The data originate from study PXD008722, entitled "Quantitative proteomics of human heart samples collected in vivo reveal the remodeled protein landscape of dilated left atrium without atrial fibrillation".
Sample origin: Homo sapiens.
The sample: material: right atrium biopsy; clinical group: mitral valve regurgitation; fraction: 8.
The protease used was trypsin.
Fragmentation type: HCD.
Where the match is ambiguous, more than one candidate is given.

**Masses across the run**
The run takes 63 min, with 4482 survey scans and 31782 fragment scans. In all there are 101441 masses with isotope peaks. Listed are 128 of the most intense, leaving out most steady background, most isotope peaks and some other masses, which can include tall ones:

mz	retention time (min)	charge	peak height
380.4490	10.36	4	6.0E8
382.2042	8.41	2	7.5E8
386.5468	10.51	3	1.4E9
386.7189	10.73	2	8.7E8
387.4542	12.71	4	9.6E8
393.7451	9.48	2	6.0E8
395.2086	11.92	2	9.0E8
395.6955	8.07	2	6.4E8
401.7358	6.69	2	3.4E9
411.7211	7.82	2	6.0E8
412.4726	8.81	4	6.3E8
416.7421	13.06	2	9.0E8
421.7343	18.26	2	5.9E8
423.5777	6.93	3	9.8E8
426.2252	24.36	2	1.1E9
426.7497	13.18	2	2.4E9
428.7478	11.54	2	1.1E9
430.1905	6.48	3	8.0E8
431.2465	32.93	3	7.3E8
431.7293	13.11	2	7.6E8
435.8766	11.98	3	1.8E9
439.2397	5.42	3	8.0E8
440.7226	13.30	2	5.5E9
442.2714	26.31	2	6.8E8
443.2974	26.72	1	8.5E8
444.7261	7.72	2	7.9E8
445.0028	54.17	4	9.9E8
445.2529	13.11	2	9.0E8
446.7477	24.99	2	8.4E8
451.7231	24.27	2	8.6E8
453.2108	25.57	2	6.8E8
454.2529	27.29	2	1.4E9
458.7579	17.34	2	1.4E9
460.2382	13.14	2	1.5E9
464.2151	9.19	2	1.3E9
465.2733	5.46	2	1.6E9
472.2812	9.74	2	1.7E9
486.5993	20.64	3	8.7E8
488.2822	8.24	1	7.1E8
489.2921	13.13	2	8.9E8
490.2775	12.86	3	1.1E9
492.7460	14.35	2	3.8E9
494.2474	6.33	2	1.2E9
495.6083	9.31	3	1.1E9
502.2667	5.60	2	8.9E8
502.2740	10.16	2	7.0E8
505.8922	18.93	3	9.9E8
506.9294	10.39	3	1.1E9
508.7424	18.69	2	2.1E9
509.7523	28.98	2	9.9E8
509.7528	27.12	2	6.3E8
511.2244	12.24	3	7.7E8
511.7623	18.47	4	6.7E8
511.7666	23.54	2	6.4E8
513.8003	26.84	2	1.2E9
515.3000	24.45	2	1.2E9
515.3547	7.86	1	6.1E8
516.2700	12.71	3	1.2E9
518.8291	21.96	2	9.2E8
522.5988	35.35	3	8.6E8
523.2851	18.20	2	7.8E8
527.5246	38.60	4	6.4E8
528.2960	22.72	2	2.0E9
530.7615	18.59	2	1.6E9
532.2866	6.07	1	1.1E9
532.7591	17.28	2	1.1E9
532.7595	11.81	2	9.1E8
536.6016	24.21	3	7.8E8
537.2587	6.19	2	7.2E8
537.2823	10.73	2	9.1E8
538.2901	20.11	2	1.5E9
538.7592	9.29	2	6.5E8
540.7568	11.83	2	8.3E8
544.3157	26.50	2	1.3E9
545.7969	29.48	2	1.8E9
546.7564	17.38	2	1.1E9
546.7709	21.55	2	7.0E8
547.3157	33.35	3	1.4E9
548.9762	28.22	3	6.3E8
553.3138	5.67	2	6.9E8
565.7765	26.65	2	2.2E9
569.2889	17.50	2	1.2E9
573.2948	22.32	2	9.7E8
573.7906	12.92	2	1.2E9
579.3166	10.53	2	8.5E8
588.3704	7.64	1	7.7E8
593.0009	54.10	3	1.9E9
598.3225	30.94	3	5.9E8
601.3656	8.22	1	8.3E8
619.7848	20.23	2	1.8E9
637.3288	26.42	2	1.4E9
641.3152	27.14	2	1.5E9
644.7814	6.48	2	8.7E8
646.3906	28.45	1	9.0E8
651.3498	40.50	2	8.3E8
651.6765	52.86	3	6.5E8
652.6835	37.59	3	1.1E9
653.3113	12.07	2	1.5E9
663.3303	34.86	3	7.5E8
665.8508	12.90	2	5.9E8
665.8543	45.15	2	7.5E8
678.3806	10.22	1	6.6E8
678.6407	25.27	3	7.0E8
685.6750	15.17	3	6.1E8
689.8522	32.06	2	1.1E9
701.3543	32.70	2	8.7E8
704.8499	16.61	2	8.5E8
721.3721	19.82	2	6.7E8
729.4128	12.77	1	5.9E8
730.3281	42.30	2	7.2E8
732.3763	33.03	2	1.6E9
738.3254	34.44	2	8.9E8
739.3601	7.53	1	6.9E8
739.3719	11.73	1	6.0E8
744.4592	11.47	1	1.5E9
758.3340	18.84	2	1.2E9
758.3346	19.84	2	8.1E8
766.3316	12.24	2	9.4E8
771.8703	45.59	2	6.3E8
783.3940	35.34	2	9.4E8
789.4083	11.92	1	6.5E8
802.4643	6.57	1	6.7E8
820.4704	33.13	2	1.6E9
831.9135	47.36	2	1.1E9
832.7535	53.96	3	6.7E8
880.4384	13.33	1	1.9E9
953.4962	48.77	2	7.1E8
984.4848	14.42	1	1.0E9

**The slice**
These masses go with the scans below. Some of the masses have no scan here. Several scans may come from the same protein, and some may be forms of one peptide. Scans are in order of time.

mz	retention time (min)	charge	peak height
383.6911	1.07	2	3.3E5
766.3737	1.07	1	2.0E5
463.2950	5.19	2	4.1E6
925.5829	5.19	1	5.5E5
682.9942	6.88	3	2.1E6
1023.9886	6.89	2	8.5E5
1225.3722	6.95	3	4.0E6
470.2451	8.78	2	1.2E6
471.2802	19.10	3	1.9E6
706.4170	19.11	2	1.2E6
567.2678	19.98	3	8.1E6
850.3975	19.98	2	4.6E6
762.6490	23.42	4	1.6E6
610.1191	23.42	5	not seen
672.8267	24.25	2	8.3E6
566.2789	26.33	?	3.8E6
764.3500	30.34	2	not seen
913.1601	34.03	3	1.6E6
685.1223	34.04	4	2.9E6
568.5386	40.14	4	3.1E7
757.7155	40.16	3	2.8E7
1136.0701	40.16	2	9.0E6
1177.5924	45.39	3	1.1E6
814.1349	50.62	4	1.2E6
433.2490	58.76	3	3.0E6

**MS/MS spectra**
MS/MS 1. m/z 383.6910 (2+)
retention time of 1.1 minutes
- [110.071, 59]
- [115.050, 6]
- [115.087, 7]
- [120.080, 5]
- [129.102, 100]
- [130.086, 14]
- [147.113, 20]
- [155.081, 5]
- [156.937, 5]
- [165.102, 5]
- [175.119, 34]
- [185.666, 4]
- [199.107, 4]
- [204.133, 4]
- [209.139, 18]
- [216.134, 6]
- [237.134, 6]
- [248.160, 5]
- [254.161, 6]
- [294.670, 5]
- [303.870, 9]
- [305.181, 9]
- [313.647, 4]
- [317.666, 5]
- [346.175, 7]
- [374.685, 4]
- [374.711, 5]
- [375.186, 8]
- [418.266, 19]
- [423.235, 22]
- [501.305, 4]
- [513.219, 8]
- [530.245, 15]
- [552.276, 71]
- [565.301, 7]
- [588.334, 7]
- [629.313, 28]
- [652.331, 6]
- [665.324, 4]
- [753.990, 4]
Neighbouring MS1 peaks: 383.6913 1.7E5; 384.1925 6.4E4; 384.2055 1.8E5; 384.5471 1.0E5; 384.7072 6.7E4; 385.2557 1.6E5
Fragment annotation:
- b2, 115.050
- y1-H2O, 129.102
- y1-NH3, 130.086
- y1, 147.113
- y2, 248.160
- y3, 305.181
- y6-H2O^2, 317.666
- y7-H2O^2, 346.175
- prec-H2O^2, 374.685
- y4, 418.266
- y5-CH4SO, 501.305
- y5, 565.301
- y6-CH4SO, 588.334
- y6, 652.331
Proposed peptide: GGSM(ox)LGTK
P(correct): 99%
Source protein: ATP-dependent 6-phosphofructokinase, liver type (PFKL, P17858)

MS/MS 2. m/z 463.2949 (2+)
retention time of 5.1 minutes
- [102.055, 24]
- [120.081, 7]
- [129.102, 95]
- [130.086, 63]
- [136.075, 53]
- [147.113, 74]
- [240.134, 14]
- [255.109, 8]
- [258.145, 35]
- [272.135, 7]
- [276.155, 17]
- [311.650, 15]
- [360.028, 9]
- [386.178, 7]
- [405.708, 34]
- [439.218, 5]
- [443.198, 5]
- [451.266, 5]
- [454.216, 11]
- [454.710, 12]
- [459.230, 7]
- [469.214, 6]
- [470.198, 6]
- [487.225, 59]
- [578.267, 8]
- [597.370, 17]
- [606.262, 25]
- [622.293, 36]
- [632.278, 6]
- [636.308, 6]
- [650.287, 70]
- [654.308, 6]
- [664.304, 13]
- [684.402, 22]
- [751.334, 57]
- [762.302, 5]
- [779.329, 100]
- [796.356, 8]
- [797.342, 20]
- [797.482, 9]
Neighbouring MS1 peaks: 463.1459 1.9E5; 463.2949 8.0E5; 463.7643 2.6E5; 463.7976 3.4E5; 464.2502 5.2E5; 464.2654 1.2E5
Fragment annotation:
- y1-H2O, 129.102
- y1-NH3, 130.086
- y1, 147.113
- y5, 597.370
- y6, 684.402
- y7, 797.482
Proposed peptide: KLSPPQKK
P(correct): 99%
Source protein: Protein phosphatase 1 regulatory subunit 14C (PPP1R14C, Q8TAE6)

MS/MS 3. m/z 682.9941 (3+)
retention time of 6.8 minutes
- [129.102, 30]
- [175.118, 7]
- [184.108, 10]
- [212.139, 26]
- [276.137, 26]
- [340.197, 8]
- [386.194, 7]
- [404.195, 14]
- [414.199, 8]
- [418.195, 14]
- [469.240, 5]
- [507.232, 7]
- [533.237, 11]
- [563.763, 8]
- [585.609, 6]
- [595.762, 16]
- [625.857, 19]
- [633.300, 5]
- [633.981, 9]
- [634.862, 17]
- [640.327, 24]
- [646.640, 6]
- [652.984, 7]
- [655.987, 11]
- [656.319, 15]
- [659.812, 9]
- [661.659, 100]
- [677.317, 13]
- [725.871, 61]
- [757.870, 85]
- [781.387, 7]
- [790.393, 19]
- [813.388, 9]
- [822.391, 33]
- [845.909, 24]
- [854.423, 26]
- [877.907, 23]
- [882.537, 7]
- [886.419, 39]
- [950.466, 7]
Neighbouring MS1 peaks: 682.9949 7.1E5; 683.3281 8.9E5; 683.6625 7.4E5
Fragment annotation:
- y1, 175.118
- b2-CH4SO, 212.139
- b2, 276.137
- b3-CH4SO, 340.197
- y7-CH4SO^2, 386.194
- b3, 404.195
- y7^2, 418.195
- b8-NH3^2, 469.240
- y4, 507.232
- b4, 533.237
- y10-CH4SO^2, 563.763
- y10^2, 595.762
- y16^3, 633.981
- y11^2, 659.812
- prec-CH4SO^3, 661.659
- prec-NH3^3, 677.317
- y13-CH4SO^2, 725.871
- y13^2, 757.870
- y14-CH4SO^2, 790.393
- y14-H2O^2, 813.388
- y14^2, 822.391
- y15-CH4SO^2, 854.423
- y15-NH3^2, 877.907
- y15^2, 886.419
- y16^2, 950.466
Proposed peptide: M(ox)KQEPVKPEEGRDM(ox)ANR
P(correct): 99%
Source protein: Transforming protein RhoA (RHOA, P61586)

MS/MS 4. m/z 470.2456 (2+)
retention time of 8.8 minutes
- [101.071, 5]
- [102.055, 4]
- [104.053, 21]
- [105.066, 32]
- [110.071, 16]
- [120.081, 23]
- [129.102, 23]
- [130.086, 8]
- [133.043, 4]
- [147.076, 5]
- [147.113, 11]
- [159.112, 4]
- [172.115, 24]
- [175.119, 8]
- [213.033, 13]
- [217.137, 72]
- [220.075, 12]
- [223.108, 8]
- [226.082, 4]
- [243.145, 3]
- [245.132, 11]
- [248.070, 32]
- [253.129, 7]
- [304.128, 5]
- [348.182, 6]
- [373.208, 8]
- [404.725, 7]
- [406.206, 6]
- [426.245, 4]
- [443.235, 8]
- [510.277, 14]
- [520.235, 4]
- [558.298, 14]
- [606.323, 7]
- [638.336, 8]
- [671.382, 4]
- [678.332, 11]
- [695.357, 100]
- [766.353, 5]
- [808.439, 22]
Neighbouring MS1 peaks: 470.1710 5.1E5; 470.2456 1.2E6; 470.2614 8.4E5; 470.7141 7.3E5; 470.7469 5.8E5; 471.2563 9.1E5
Fragment annotation:
- Q immonium, 101.071
- M immonium, 104.053
- H immonium, 110.071
- a2, 217.137
- b2, 245.132
- y2, 253.129
- y6^2, 348.182
- y7^2, 404.725
- internal-GQTR, 443.235
- y4, 510.277
- y5, 638.336
- y6-NH3, 678.332
- y6, 695.357
- y7, 808.439
Proposed peptide: MLGQTRPH
P(correct): 99%
Source protein: Focal adhesion kinase 1 (PTK2, Q05397)

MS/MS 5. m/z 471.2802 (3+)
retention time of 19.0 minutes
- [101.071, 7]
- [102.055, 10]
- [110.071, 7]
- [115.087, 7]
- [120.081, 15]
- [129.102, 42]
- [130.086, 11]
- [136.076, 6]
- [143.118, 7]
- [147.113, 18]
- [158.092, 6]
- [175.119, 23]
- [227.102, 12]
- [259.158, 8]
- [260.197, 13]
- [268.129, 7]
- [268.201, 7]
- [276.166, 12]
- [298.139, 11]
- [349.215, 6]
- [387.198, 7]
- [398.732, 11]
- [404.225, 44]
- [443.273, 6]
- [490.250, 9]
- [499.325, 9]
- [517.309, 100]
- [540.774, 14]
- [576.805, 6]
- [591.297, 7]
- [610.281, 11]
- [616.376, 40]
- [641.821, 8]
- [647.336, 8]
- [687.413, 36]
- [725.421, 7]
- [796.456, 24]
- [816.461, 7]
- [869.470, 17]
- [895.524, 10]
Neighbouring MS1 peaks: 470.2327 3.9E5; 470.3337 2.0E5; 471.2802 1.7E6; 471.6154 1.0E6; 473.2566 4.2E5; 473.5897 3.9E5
Fragment annotation:
- Q immonium, 101.071
- E immonium, 102.055
- b2^2, 129.102
- y1-NH3, 158.092
- y1, 175.119
- internal-EP, 227.102
- y4^2, 259.158
- y2, 276.166
- internal-PEA, 298.139
- y3-NH3, 387.198
- b7^2, 398.732
- y3, 404.225
- b4, 499.325
- y4, 517.309
- y5, 616.376
- y6, 687.413
- b6, 725.421
- b7, 796.456
- y7, 816.461
- b8, 895.524
Proposed peptide: KKIEPEAVLQTR
P(correct): 99%
Source protein: Band 4.1-like protein 1 (EPB41L1, Q9H4G0)

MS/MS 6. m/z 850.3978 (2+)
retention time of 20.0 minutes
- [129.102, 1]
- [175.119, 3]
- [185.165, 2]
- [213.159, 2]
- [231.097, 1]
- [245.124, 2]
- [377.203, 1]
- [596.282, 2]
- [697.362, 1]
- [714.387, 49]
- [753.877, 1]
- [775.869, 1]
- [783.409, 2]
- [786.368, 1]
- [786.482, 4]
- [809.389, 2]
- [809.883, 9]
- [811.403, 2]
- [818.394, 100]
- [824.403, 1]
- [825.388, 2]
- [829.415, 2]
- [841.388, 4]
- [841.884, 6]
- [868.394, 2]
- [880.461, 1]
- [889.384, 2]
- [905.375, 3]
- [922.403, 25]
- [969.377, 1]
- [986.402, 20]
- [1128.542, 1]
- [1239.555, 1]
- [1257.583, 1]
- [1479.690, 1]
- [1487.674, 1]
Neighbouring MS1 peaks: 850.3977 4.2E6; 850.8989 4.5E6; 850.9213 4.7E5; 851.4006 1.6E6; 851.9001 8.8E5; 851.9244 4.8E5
Fragment annotation:
- y1, 175.119
- y2-NH3, 245.124
- b4, 596.282
- y8-NH3, 697.362
- y8, 714.387
- y9-H2O, 811.403
- prec-CH4SO^2, 818.394
- y9, 829.415
- prec-H2O^2, 841.388
- prec-NH3^2, 841.884
- b7-CH4SO, 922.403
- b7-NH3, 969.377
- b7, 986.402
- b10, 1239.555
- y14-CH4SO, 1479.690
Proposed peptide: RFYEQM(ox)N(deam)GPVAGASR
P(correct): 90%
Source protein: Elongation factor 1-delta (EEF1D, P29692)

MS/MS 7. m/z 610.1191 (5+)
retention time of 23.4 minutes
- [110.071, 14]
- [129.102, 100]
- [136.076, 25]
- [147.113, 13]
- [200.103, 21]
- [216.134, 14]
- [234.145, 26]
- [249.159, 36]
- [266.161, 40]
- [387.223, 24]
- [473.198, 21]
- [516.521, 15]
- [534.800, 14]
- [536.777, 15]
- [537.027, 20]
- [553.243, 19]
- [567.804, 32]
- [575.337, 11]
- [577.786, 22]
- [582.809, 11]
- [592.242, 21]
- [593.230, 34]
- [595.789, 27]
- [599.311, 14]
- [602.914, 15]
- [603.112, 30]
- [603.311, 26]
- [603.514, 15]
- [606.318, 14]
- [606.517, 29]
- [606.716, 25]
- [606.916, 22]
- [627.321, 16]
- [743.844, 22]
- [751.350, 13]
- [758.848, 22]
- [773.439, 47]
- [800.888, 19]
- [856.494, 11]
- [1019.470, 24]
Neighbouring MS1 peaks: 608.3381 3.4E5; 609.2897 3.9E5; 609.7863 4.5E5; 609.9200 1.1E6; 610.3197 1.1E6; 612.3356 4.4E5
Fragment annotation:
- y1-H2O, 129.102
- y1, 147.113
- y2-H2O, 216.134
- y2, 234.145
- y7^2, 387.223
- y5, 575.337
- prec-H2O^5, 606.318
- prec-NH3^5, 606.517
- prec-NH3^5+i, 606.716
- prec-NH3^5+2i, 606.916
- b11-H2O^2, 627.321
- y7, 773.439
Proposed peptide: EEKPSVSKEEKPSVSKVEM(ox)QPTELVSK as its M+1 isotope
P(correct): 55%
Source protein: Band 4.1-like protein 2 (EPB41L2, O43491), if the peptide is right

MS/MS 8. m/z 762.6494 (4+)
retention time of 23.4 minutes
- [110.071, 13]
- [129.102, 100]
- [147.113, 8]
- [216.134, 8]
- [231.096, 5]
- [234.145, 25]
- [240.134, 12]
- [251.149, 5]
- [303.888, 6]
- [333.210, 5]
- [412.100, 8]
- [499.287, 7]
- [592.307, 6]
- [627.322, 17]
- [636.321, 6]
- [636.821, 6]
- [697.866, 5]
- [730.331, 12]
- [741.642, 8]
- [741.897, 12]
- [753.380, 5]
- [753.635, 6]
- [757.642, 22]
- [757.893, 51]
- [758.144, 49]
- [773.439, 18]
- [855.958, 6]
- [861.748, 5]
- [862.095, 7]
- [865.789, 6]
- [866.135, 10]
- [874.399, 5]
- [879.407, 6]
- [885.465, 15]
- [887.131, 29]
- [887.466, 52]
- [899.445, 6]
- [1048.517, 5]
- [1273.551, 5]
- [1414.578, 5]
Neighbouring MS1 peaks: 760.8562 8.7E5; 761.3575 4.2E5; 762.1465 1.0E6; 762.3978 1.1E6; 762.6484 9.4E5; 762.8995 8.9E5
Fragment annotation:
- y1-H2O, 129.102
- y1, 147.113
- y2-H2O, 216.134
- a2, 231.096
- y2, 234.145
- y3, 333.210
- internal-PSVSK, 499.287
- y16^3, 592.307
- b11-H2O^2, 627.322
- b11^2, 636.321
- b11^2+i, 636.821
- prec-H2O^4, 757.642
- prec-NH3^4, 757.893
- prec-NH3^4+i, 758.144
- y7, 773.439
- b8, 885.465
- y24^3, 887.131
- y24^3+i, 887.466
- y9, 1048.517
Proposed peptide: EEKPSVSKEEKPSVSKVEM(ox)QPTELVSK as its M+2 isotope
P(correct): 90%
Source protein: Band 4.1-like protein 2 (EPB41L2, O43491)

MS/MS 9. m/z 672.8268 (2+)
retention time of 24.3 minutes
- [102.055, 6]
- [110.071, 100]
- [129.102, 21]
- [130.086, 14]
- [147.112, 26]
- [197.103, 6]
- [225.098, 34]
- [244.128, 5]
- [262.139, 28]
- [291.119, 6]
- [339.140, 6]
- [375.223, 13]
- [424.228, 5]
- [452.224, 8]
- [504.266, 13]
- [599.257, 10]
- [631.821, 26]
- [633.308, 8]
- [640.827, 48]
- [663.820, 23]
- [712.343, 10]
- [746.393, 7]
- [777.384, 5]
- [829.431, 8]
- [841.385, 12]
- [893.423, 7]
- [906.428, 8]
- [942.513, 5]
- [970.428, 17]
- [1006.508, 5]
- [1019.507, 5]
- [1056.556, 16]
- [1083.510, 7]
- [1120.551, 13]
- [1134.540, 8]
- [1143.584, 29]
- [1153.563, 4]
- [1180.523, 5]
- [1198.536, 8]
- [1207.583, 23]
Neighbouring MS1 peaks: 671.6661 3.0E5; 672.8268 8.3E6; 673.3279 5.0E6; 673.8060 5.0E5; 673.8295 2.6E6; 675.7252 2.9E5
Fragment annotation:
- E immonium, 102.055
- H immonium, 110.071
- y1-H2O, 129.102
- y1-NH3, 130.086
- y1, 147.112
- a2, 197.103
- b2, 225.098
- y2-H2O, 244.128
- y2, 262.139
- b3, 339.140
- y3, 375.223
- a4, 424.228
- b4, 452.224
- y4, 504.266
- b5, 599.257
- y5, 633.308
- prec-CH4SO^2, 640.827
- prec-H2O^2, 663.820
- b6, 712.343
- y6, 746.393
- b7-CH4SO, 777.384
- y7-CH4SO, 829.431
- b7, 841.385
- y7, 893.423
- b8-CH4SO, 906.428
- y8-CH4SO, 942.513
- b8, 970.428
- y8, 1006.508
- b9-CH4SO, 1019.507
- y9-CH4SO, 1056.556
- b9, 1083.510
- y9, 1120.551
- b10-CH4SO, 1134.540
- y10-CH4SO, 1143.584
- b10-H2O, 1180.523
- b10, 1198.536
- y10, 1207.583
Proposed peptide: HSNLM(ox)LEELDK
P(correct): 99%
Source protein: Band 4.1-like protein 2 (EPB41L2, O43491)

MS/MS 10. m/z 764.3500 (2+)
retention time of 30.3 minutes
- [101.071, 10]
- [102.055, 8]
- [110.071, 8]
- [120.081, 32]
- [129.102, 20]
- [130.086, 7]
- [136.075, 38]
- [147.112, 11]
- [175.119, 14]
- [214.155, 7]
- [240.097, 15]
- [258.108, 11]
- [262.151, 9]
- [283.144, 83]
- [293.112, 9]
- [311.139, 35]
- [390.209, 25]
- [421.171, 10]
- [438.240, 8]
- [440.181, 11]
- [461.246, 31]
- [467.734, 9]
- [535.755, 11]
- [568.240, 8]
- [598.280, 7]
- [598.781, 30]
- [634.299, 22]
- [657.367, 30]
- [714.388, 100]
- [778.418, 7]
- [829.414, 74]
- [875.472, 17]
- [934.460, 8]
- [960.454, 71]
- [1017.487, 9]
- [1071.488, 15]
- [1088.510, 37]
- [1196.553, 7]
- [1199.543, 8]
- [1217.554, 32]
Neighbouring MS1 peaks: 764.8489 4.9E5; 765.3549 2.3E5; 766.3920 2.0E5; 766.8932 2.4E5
Against scan 6, the neutral mass is about 172.10 Da lighter. The peaks in common include scan 6's y1, y8 and y9.
Fragment annotation:
- Q immonium, 101.071
- E immonium, 102.055
- F immonium, 120.081
- Y immonium, 136.075
- y1, 175.119
- internal-EQ-H2O, 240.097
- internal-EQ, 258.108
- y2, 262.151
- a2, 283.144
- internal-YE, 293.112
- b2, 311.139
- y4, 390.209
- internal-YEQ, 421.171
- b3, 440.181
- y5, 461.246
- y11-H2O^2, 535.755
- b4, 568.240
- y7, 657.367
- y8, 714.388
- y9, 829.414
- y10, 960.454
- y11-NH3, 1071.488
- y11, 1088.510
- y12-H2O, 1199.543
- y12, 1217.554
Proposed peptide: FYEQMN(deam)GPVAGASR
P(correct): 99%
Source protein: Elongation factor 1-delta (EEF1D, P29692)

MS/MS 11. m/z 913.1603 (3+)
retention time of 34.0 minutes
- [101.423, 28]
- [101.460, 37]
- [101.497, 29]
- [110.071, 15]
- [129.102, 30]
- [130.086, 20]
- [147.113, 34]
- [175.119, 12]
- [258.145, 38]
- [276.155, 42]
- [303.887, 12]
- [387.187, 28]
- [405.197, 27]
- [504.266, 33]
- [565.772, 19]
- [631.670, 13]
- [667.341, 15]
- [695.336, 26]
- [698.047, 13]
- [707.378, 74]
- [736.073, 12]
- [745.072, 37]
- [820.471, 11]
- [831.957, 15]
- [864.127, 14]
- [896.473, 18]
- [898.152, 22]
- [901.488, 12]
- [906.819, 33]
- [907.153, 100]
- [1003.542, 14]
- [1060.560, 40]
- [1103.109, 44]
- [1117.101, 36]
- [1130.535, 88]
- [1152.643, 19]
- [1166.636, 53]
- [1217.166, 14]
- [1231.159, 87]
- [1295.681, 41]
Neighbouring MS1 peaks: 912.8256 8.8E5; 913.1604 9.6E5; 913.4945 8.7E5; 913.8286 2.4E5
Fragment annotation:
- H immonium, 110.071
- y1-H2O, 129.102
- y1-NH3, 130.086
- y1, 147.113
- y2-H2O, 258.145
- y2, 276.155
- y3-H2O, 387.187
- y3, 405.197
- y4, 504.266
- b15^2, 831.957
- b16^2, 896.473
- prec-H2O^3, 906.819
- prec-NH3^3, 907.153
- b18^2, 1003.542
- b19^2, 1060.560
- b20^2, 1117.101
- b21^2, 1166.636
- b22^2, 1231.159
- b23^2, 1295.681
Proposed peptide: RRITPLSLQTQGSSHETLNIVEEK as its M+1 isotope
P(correct): 90%
Source protein: Band 4.1-like protein 2 (EPB41L2, O43491)

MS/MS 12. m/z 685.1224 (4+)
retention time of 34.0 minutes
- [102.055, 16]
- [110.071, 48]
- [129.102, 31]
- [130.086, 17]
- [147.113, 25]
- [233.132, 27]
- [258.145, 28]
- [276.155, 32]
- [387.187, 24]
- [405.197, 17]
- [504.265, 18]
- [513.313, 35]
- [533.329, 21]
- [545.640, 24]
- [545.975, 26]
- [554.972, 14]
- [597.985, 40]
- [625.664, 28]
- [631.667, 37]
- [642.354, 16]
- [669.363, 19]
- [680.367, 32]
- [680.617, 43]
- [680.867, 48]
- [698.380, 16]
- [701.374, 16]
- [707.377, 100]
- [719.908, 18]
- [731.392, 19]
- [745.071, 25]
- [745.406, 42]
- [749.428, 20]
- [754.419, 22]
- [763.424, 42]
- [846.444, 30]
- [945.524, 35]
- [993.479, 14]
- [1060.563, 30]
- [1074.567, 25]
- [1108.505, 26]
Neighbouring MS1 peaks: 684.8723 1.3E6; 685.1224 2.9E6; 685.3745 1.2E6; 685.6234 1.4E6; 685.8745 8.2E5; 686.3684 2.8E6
Fragment annotation:
- E immonium, 102.055
- H immonium, 110.071
- y1-H2O, 129.102
- y1-NH3, 130.086
- y1, 147.113
- y2-H2O, 258.145
- y2, 276.155
- y3-H2O, 387.187
- y3, 405.197
- y4, 504.265
- b9^2, 533.329
- b15^3, 554.972
- b16^3, 597.985
- b17^3, 631.667
- b18^3, 669.363
- prec-H2O^4, 680.367
- prec-NH3^4, 680.617
- prec-NH3^4+i, 680.867
- b19^3, 707.377
- b13^2, 719.908
- y6, 731.392
- b20^3, 745.071
- b20^3+i, 745.406
- b14-H2O^2, 754.419
- b14^2, 763.424
- y8, 945.524
- b19^2, 1060.563
- y9, 1074.567
Proposed peptide: RRITPLSLQTQGSSHETLNIVEEK as its M+1 isotope
P(correct): 99%
Source protein: Band 4.1-like protein 2 (EPB41L2, O43491)

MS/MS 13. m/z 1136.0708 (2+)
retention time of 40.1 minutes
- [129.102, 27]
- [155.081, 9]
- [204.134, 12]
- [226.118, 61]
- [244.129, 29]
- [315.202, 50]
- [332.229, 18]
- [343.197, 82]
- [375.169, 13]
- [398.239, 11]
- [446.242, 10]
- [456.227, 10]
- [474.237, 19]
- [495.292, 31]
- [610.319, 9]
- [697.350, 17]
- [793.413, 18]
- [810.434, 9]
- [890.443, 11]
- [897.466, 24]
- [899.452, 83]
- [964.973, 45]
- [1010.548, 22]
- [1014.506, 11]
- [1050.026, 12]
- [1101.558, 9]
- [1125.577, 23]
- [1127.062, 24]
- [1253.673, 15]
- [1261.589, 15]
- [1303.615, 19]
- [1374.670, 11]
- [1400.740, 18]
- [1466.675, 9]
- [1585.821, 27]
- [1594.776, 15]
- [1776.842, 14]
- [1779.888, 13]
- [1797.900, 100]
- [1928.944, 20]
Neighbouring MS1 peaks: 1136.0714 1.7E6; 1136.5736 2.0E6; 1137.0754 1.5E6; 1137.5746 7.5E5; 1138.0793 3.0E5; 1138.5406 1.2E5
Fragment annotation:
- y1-H2O, 129.102
- b2-H2O, 155.081
- y2, 204.134
- b3-H2O, 226.118
- b3, 244.129
- y3-NH3, 315.202
- y3, 332.229
- b4, 343.197
- a5, 446.242
- b5-H2O, 456.227
- b5, 474.237
- y4, 495.292
- y5, 610.319
- y6, 697.350
- y14^2, 793.413
- y7, 810.434
- y16-H2O^2, 890.443
- y8, 897.466
- y16^2, 899.452
- y17^2, 964.973
- y9, 1010.548
- y18^2, 1014.506
- y19^2, 1050.026
- y10, 1125.577
- prec-H2O^2, 1127.062
- y11, 1253.673
- b12, 1261.589
- b13, 1374.670
- y12, 1400.740
- y14, 1585.821
- b17, 1776.842
- y16-H2O, 1779.888
- y16, 1797.900
- y17, 1928.944
Proposed peptide: ATAVMPDGQFKDISLSDYKGK
P(correct): 99%
Source protein: Peroxiredoxin-1 (PRDX1, Q06830)

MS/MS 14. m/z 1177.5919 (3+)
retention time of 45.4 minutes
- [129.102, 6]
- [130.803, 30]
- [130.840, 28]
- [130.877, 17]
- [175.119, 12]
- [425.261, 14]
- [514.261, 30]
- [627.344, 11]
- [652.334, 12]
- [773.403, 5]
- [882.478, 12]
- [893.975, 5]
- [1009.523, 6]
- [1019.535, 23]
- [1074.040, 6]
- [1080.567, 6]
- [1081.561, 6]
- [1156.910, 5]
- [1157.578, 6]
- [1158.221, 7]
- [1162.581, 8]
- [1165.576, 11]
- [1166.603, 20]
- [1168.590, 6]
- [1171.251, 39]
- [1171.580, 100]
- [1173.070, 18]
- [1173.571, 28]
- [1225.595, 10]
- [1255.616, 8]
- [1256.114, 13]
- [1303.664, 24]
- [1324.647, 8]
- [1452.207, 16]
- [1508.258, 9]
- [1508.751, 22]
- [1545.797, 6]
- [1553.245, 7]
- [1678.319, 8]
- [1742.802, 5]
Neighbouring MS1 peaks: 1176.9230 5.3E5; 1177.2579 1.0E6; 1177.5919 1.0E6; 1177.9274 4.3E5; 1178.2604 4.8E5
Fragment annotation:
- y1, 175.119
- y3, 425.261
- b4, 514.261
- b5, 627.344
- y10^2, 652.334
- y12^2, 773.403
- y7, 882.478
- y14^2, 893.975
- y8, 1019.535
- b9, 1080.567
- b9+i, 1081.561
- y9, 1166.603
- prec-NH3^3, 1171.251
- prec-NH3^3+i, 1171.580
- b20-H2O^2, 1173.070
- b20-NH3^2, 1173.571
- b21^2, 1255.616
- b21^2+i, 1256.114
- y10, 1303.664
- y25^2, 1508.258
- y25^2+i, 1508.751
- y12, 1545.797
- b15, 1742.802
Proposed peptide: IREDLPNLESSEETEQINKHFHNTLEHLR as its M+2 isotope
P(correct): 65%
Not ruled out: IREDLPNLESSEETEQ(deam)INKHFHNTLEHLR as its M+1 isotope [15%]; IREDLPN(deam)LESSEETEQINKHFHNTLEHLR as its M+1 isotope [10%]
Either deamidation, or the instrument picked a heavier isotope.
Source protein: Vacuolar protein sorting-associated protein 35 (VPS35, Q96QK1)

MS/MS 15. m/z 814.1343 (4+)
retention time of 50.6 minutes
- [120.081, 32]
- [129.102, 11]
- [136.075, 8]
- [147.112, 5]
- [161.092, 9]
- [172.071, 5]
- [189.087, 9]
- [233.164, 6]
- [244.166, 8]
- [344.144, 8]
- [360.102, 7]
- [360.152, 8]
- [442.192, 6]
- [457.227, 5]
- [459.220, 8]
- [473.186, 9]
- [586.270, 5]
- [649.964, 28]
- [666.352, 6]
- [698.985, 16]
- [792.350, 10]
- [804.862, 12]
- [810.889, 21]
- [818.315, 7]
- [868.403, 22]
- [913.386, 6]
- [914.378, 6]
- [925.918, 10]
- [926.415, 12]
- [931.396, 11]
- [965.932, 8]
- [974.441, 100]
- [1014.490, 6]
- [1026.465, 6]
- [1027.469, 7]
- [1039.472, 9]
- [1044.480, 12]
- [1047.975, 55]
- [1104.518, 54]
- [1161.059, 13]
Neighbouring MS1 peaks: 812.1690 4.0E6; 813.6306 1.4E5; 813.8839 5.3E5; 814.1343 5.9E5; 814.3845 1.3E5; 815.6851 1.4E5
Fragment annotation:
- F immonium, 120.081
- a2, 161.092
- internal-GN, 172.071
- b2, 189.087
- y6-NH3^2, 344.144
- internal-EDD, 360.102
- b4, 360.152
- b5-NH3, 442.192
- internal-DDLI, 457.227
- b5, 459.220
- internal-EDDL, 473.186
- y16^3, 649.964
- y11^2, 666.352
- y17^3, 698.985
- y13^2, 810.889
- b8, 818.315
- y14^2, 868.403
- b9-H2O, 913.386
- b9-NH3, 914.378
- y15^2, 925.918
- y15^2+i, 926.415
- b9, 931.396
- y16-NH3^2, 965.932
- y16^2, 974.441
- b27^3, 1026.465
- y17-NH3^2, 1039.472
- b10, 1044.480
- y17^2, 1047.975
- y18^2, 1104.518
- y19^2, 1161.059
Proposed peptide: TSGNVEDDLIIFPDDC(cam)EFKRVPQC(cam)PSGR as its M+2 isotope
P(correct): 90%
Source protein: Proteasomal ubiquitin receptor ADRM1 (ADRM1, Q16186)

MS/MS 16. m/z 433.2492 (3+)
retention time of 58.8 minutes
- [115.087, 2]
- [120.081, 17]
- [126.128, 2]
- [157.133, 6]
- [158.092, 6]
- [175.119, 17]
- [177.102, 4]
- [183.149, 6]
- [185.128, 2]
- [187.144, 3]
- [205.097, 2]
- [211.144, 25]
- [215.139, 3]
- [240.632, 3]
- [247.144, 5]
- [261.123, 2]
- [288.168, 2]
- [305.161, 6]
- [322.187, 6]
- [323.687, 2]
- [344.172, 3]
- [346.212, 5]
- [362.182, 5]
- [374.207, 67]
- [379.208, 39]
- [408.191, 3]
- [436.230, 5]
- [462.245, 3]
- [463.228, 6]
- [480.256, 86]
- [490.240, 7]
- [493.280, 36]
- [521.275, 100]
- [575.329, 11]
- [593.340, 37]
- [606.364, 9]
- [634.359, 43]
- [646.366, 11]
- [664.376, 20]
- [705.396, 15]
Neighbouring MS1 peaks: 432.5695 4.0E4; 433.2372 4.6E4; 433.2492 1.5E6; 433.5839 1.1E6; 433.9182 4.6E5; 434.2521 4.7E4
Fragment annotation: nothing assigned
Proposed peptide: not identified

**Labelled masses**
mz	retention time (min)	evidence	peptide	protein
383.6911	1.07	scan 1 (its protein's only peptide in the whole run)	GGSM(ox)LGTK	PFKL (rests on one peptide)
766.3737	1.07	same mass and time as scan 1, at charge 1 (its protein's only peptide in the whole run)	GGSM(ox)LGTK	PFKL (rests on one peptide)
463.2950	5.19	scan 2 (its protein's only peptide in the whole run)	KLSPPQKK	PPP1R14C (rests on one peptide)
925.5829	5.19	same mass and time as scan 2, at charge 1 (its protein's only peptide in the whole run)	KLSPPQKK	PPP1R14C (rests on one peptide)
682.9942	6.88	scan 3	M(ox)KQEPVKPEEGRDM(ox)ANR	RHOA
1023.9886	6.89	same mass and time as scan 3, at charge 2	M(ox)KQEPVKPEEGRDM(ox)ANR	RHOA
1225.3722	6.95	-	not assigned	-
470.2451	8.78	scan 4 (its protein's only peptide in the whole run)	MLGQTRPH	PTK2 (rests on one peptide)
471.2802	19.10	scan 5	KKIEPEAVLQTR	EPB41L1
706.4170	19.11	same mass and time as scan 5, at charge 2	KKIEPEAVLQTR	EPB41L1
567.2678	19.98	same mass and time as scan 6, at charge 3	RFYEQM(ox)N(deam)GPVAGASR	EEF1D
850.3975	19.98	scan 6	RFYEQM(ox)N(deam)GPVAGASR	EEF1D
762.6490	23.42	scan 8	EEKPSVSKEEKPSVSKVEM(ox)QPTELVSK as its M+2 isotope	EPB41L2
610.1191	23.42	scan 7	EEKPSVSKEEKPSVSKVEM(ox)QPTELVSK as its M+1 isotope (uncertain)	EPB41L2, if the peptide is right
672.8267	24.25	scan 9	HSNLM(ox)LEELDK	EPB41L2
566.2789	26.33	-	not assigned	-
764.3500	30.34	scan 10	FYEQMN(deam)GPVAGASR	EEF1D
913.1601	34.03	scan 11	RRITPLSLQTQGSSHETLNIVEEK as its M+1 isotope	EPB41L2
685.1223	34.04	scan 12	RRITPLSLQTQGSSHETLNIVEEK as its M+1 isotope	EPB41L2
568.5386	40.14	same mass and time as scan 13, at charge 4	ATAVMPDGQFKDISLSDYKGK	PRDX1
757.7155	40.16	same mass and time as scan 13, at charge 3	ATAVMPDGQFKDISLSDYKGK	PRDX1
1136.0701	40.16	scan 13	ATAVMPDGQFKDISLSDYKGK	PRDX1
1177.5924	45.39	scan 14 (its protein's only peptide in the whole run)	IREDLPNLESSEETEQINKHFHNTLEHLR as its M+2 isotope (uncertain)	VPS35 (rests on one peptide)
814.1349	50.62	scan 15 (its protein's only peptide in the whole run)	TSGNVEDDLIIFPDDC(cam)EFKRVPQC(cam)PSGR as its M+2 isotope	ADRM1 (rests on one peptide)
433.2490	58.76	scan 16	not assigned	-

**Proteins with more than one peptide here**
- Scans 6 and 10: 2 peptides of Elongation factor 1-delta (EEF1D, P29692). These scans cover residues 24-38 of its 281 residues.
- Scans 8, 9, 11 and 12: 3 peptides of Band 4.1-like protein 2 (EPB41L2, O43491). These scans cover residues 145-171, 626-636 and 670-693 of its 1005 residues. Scan 7 may belong here too.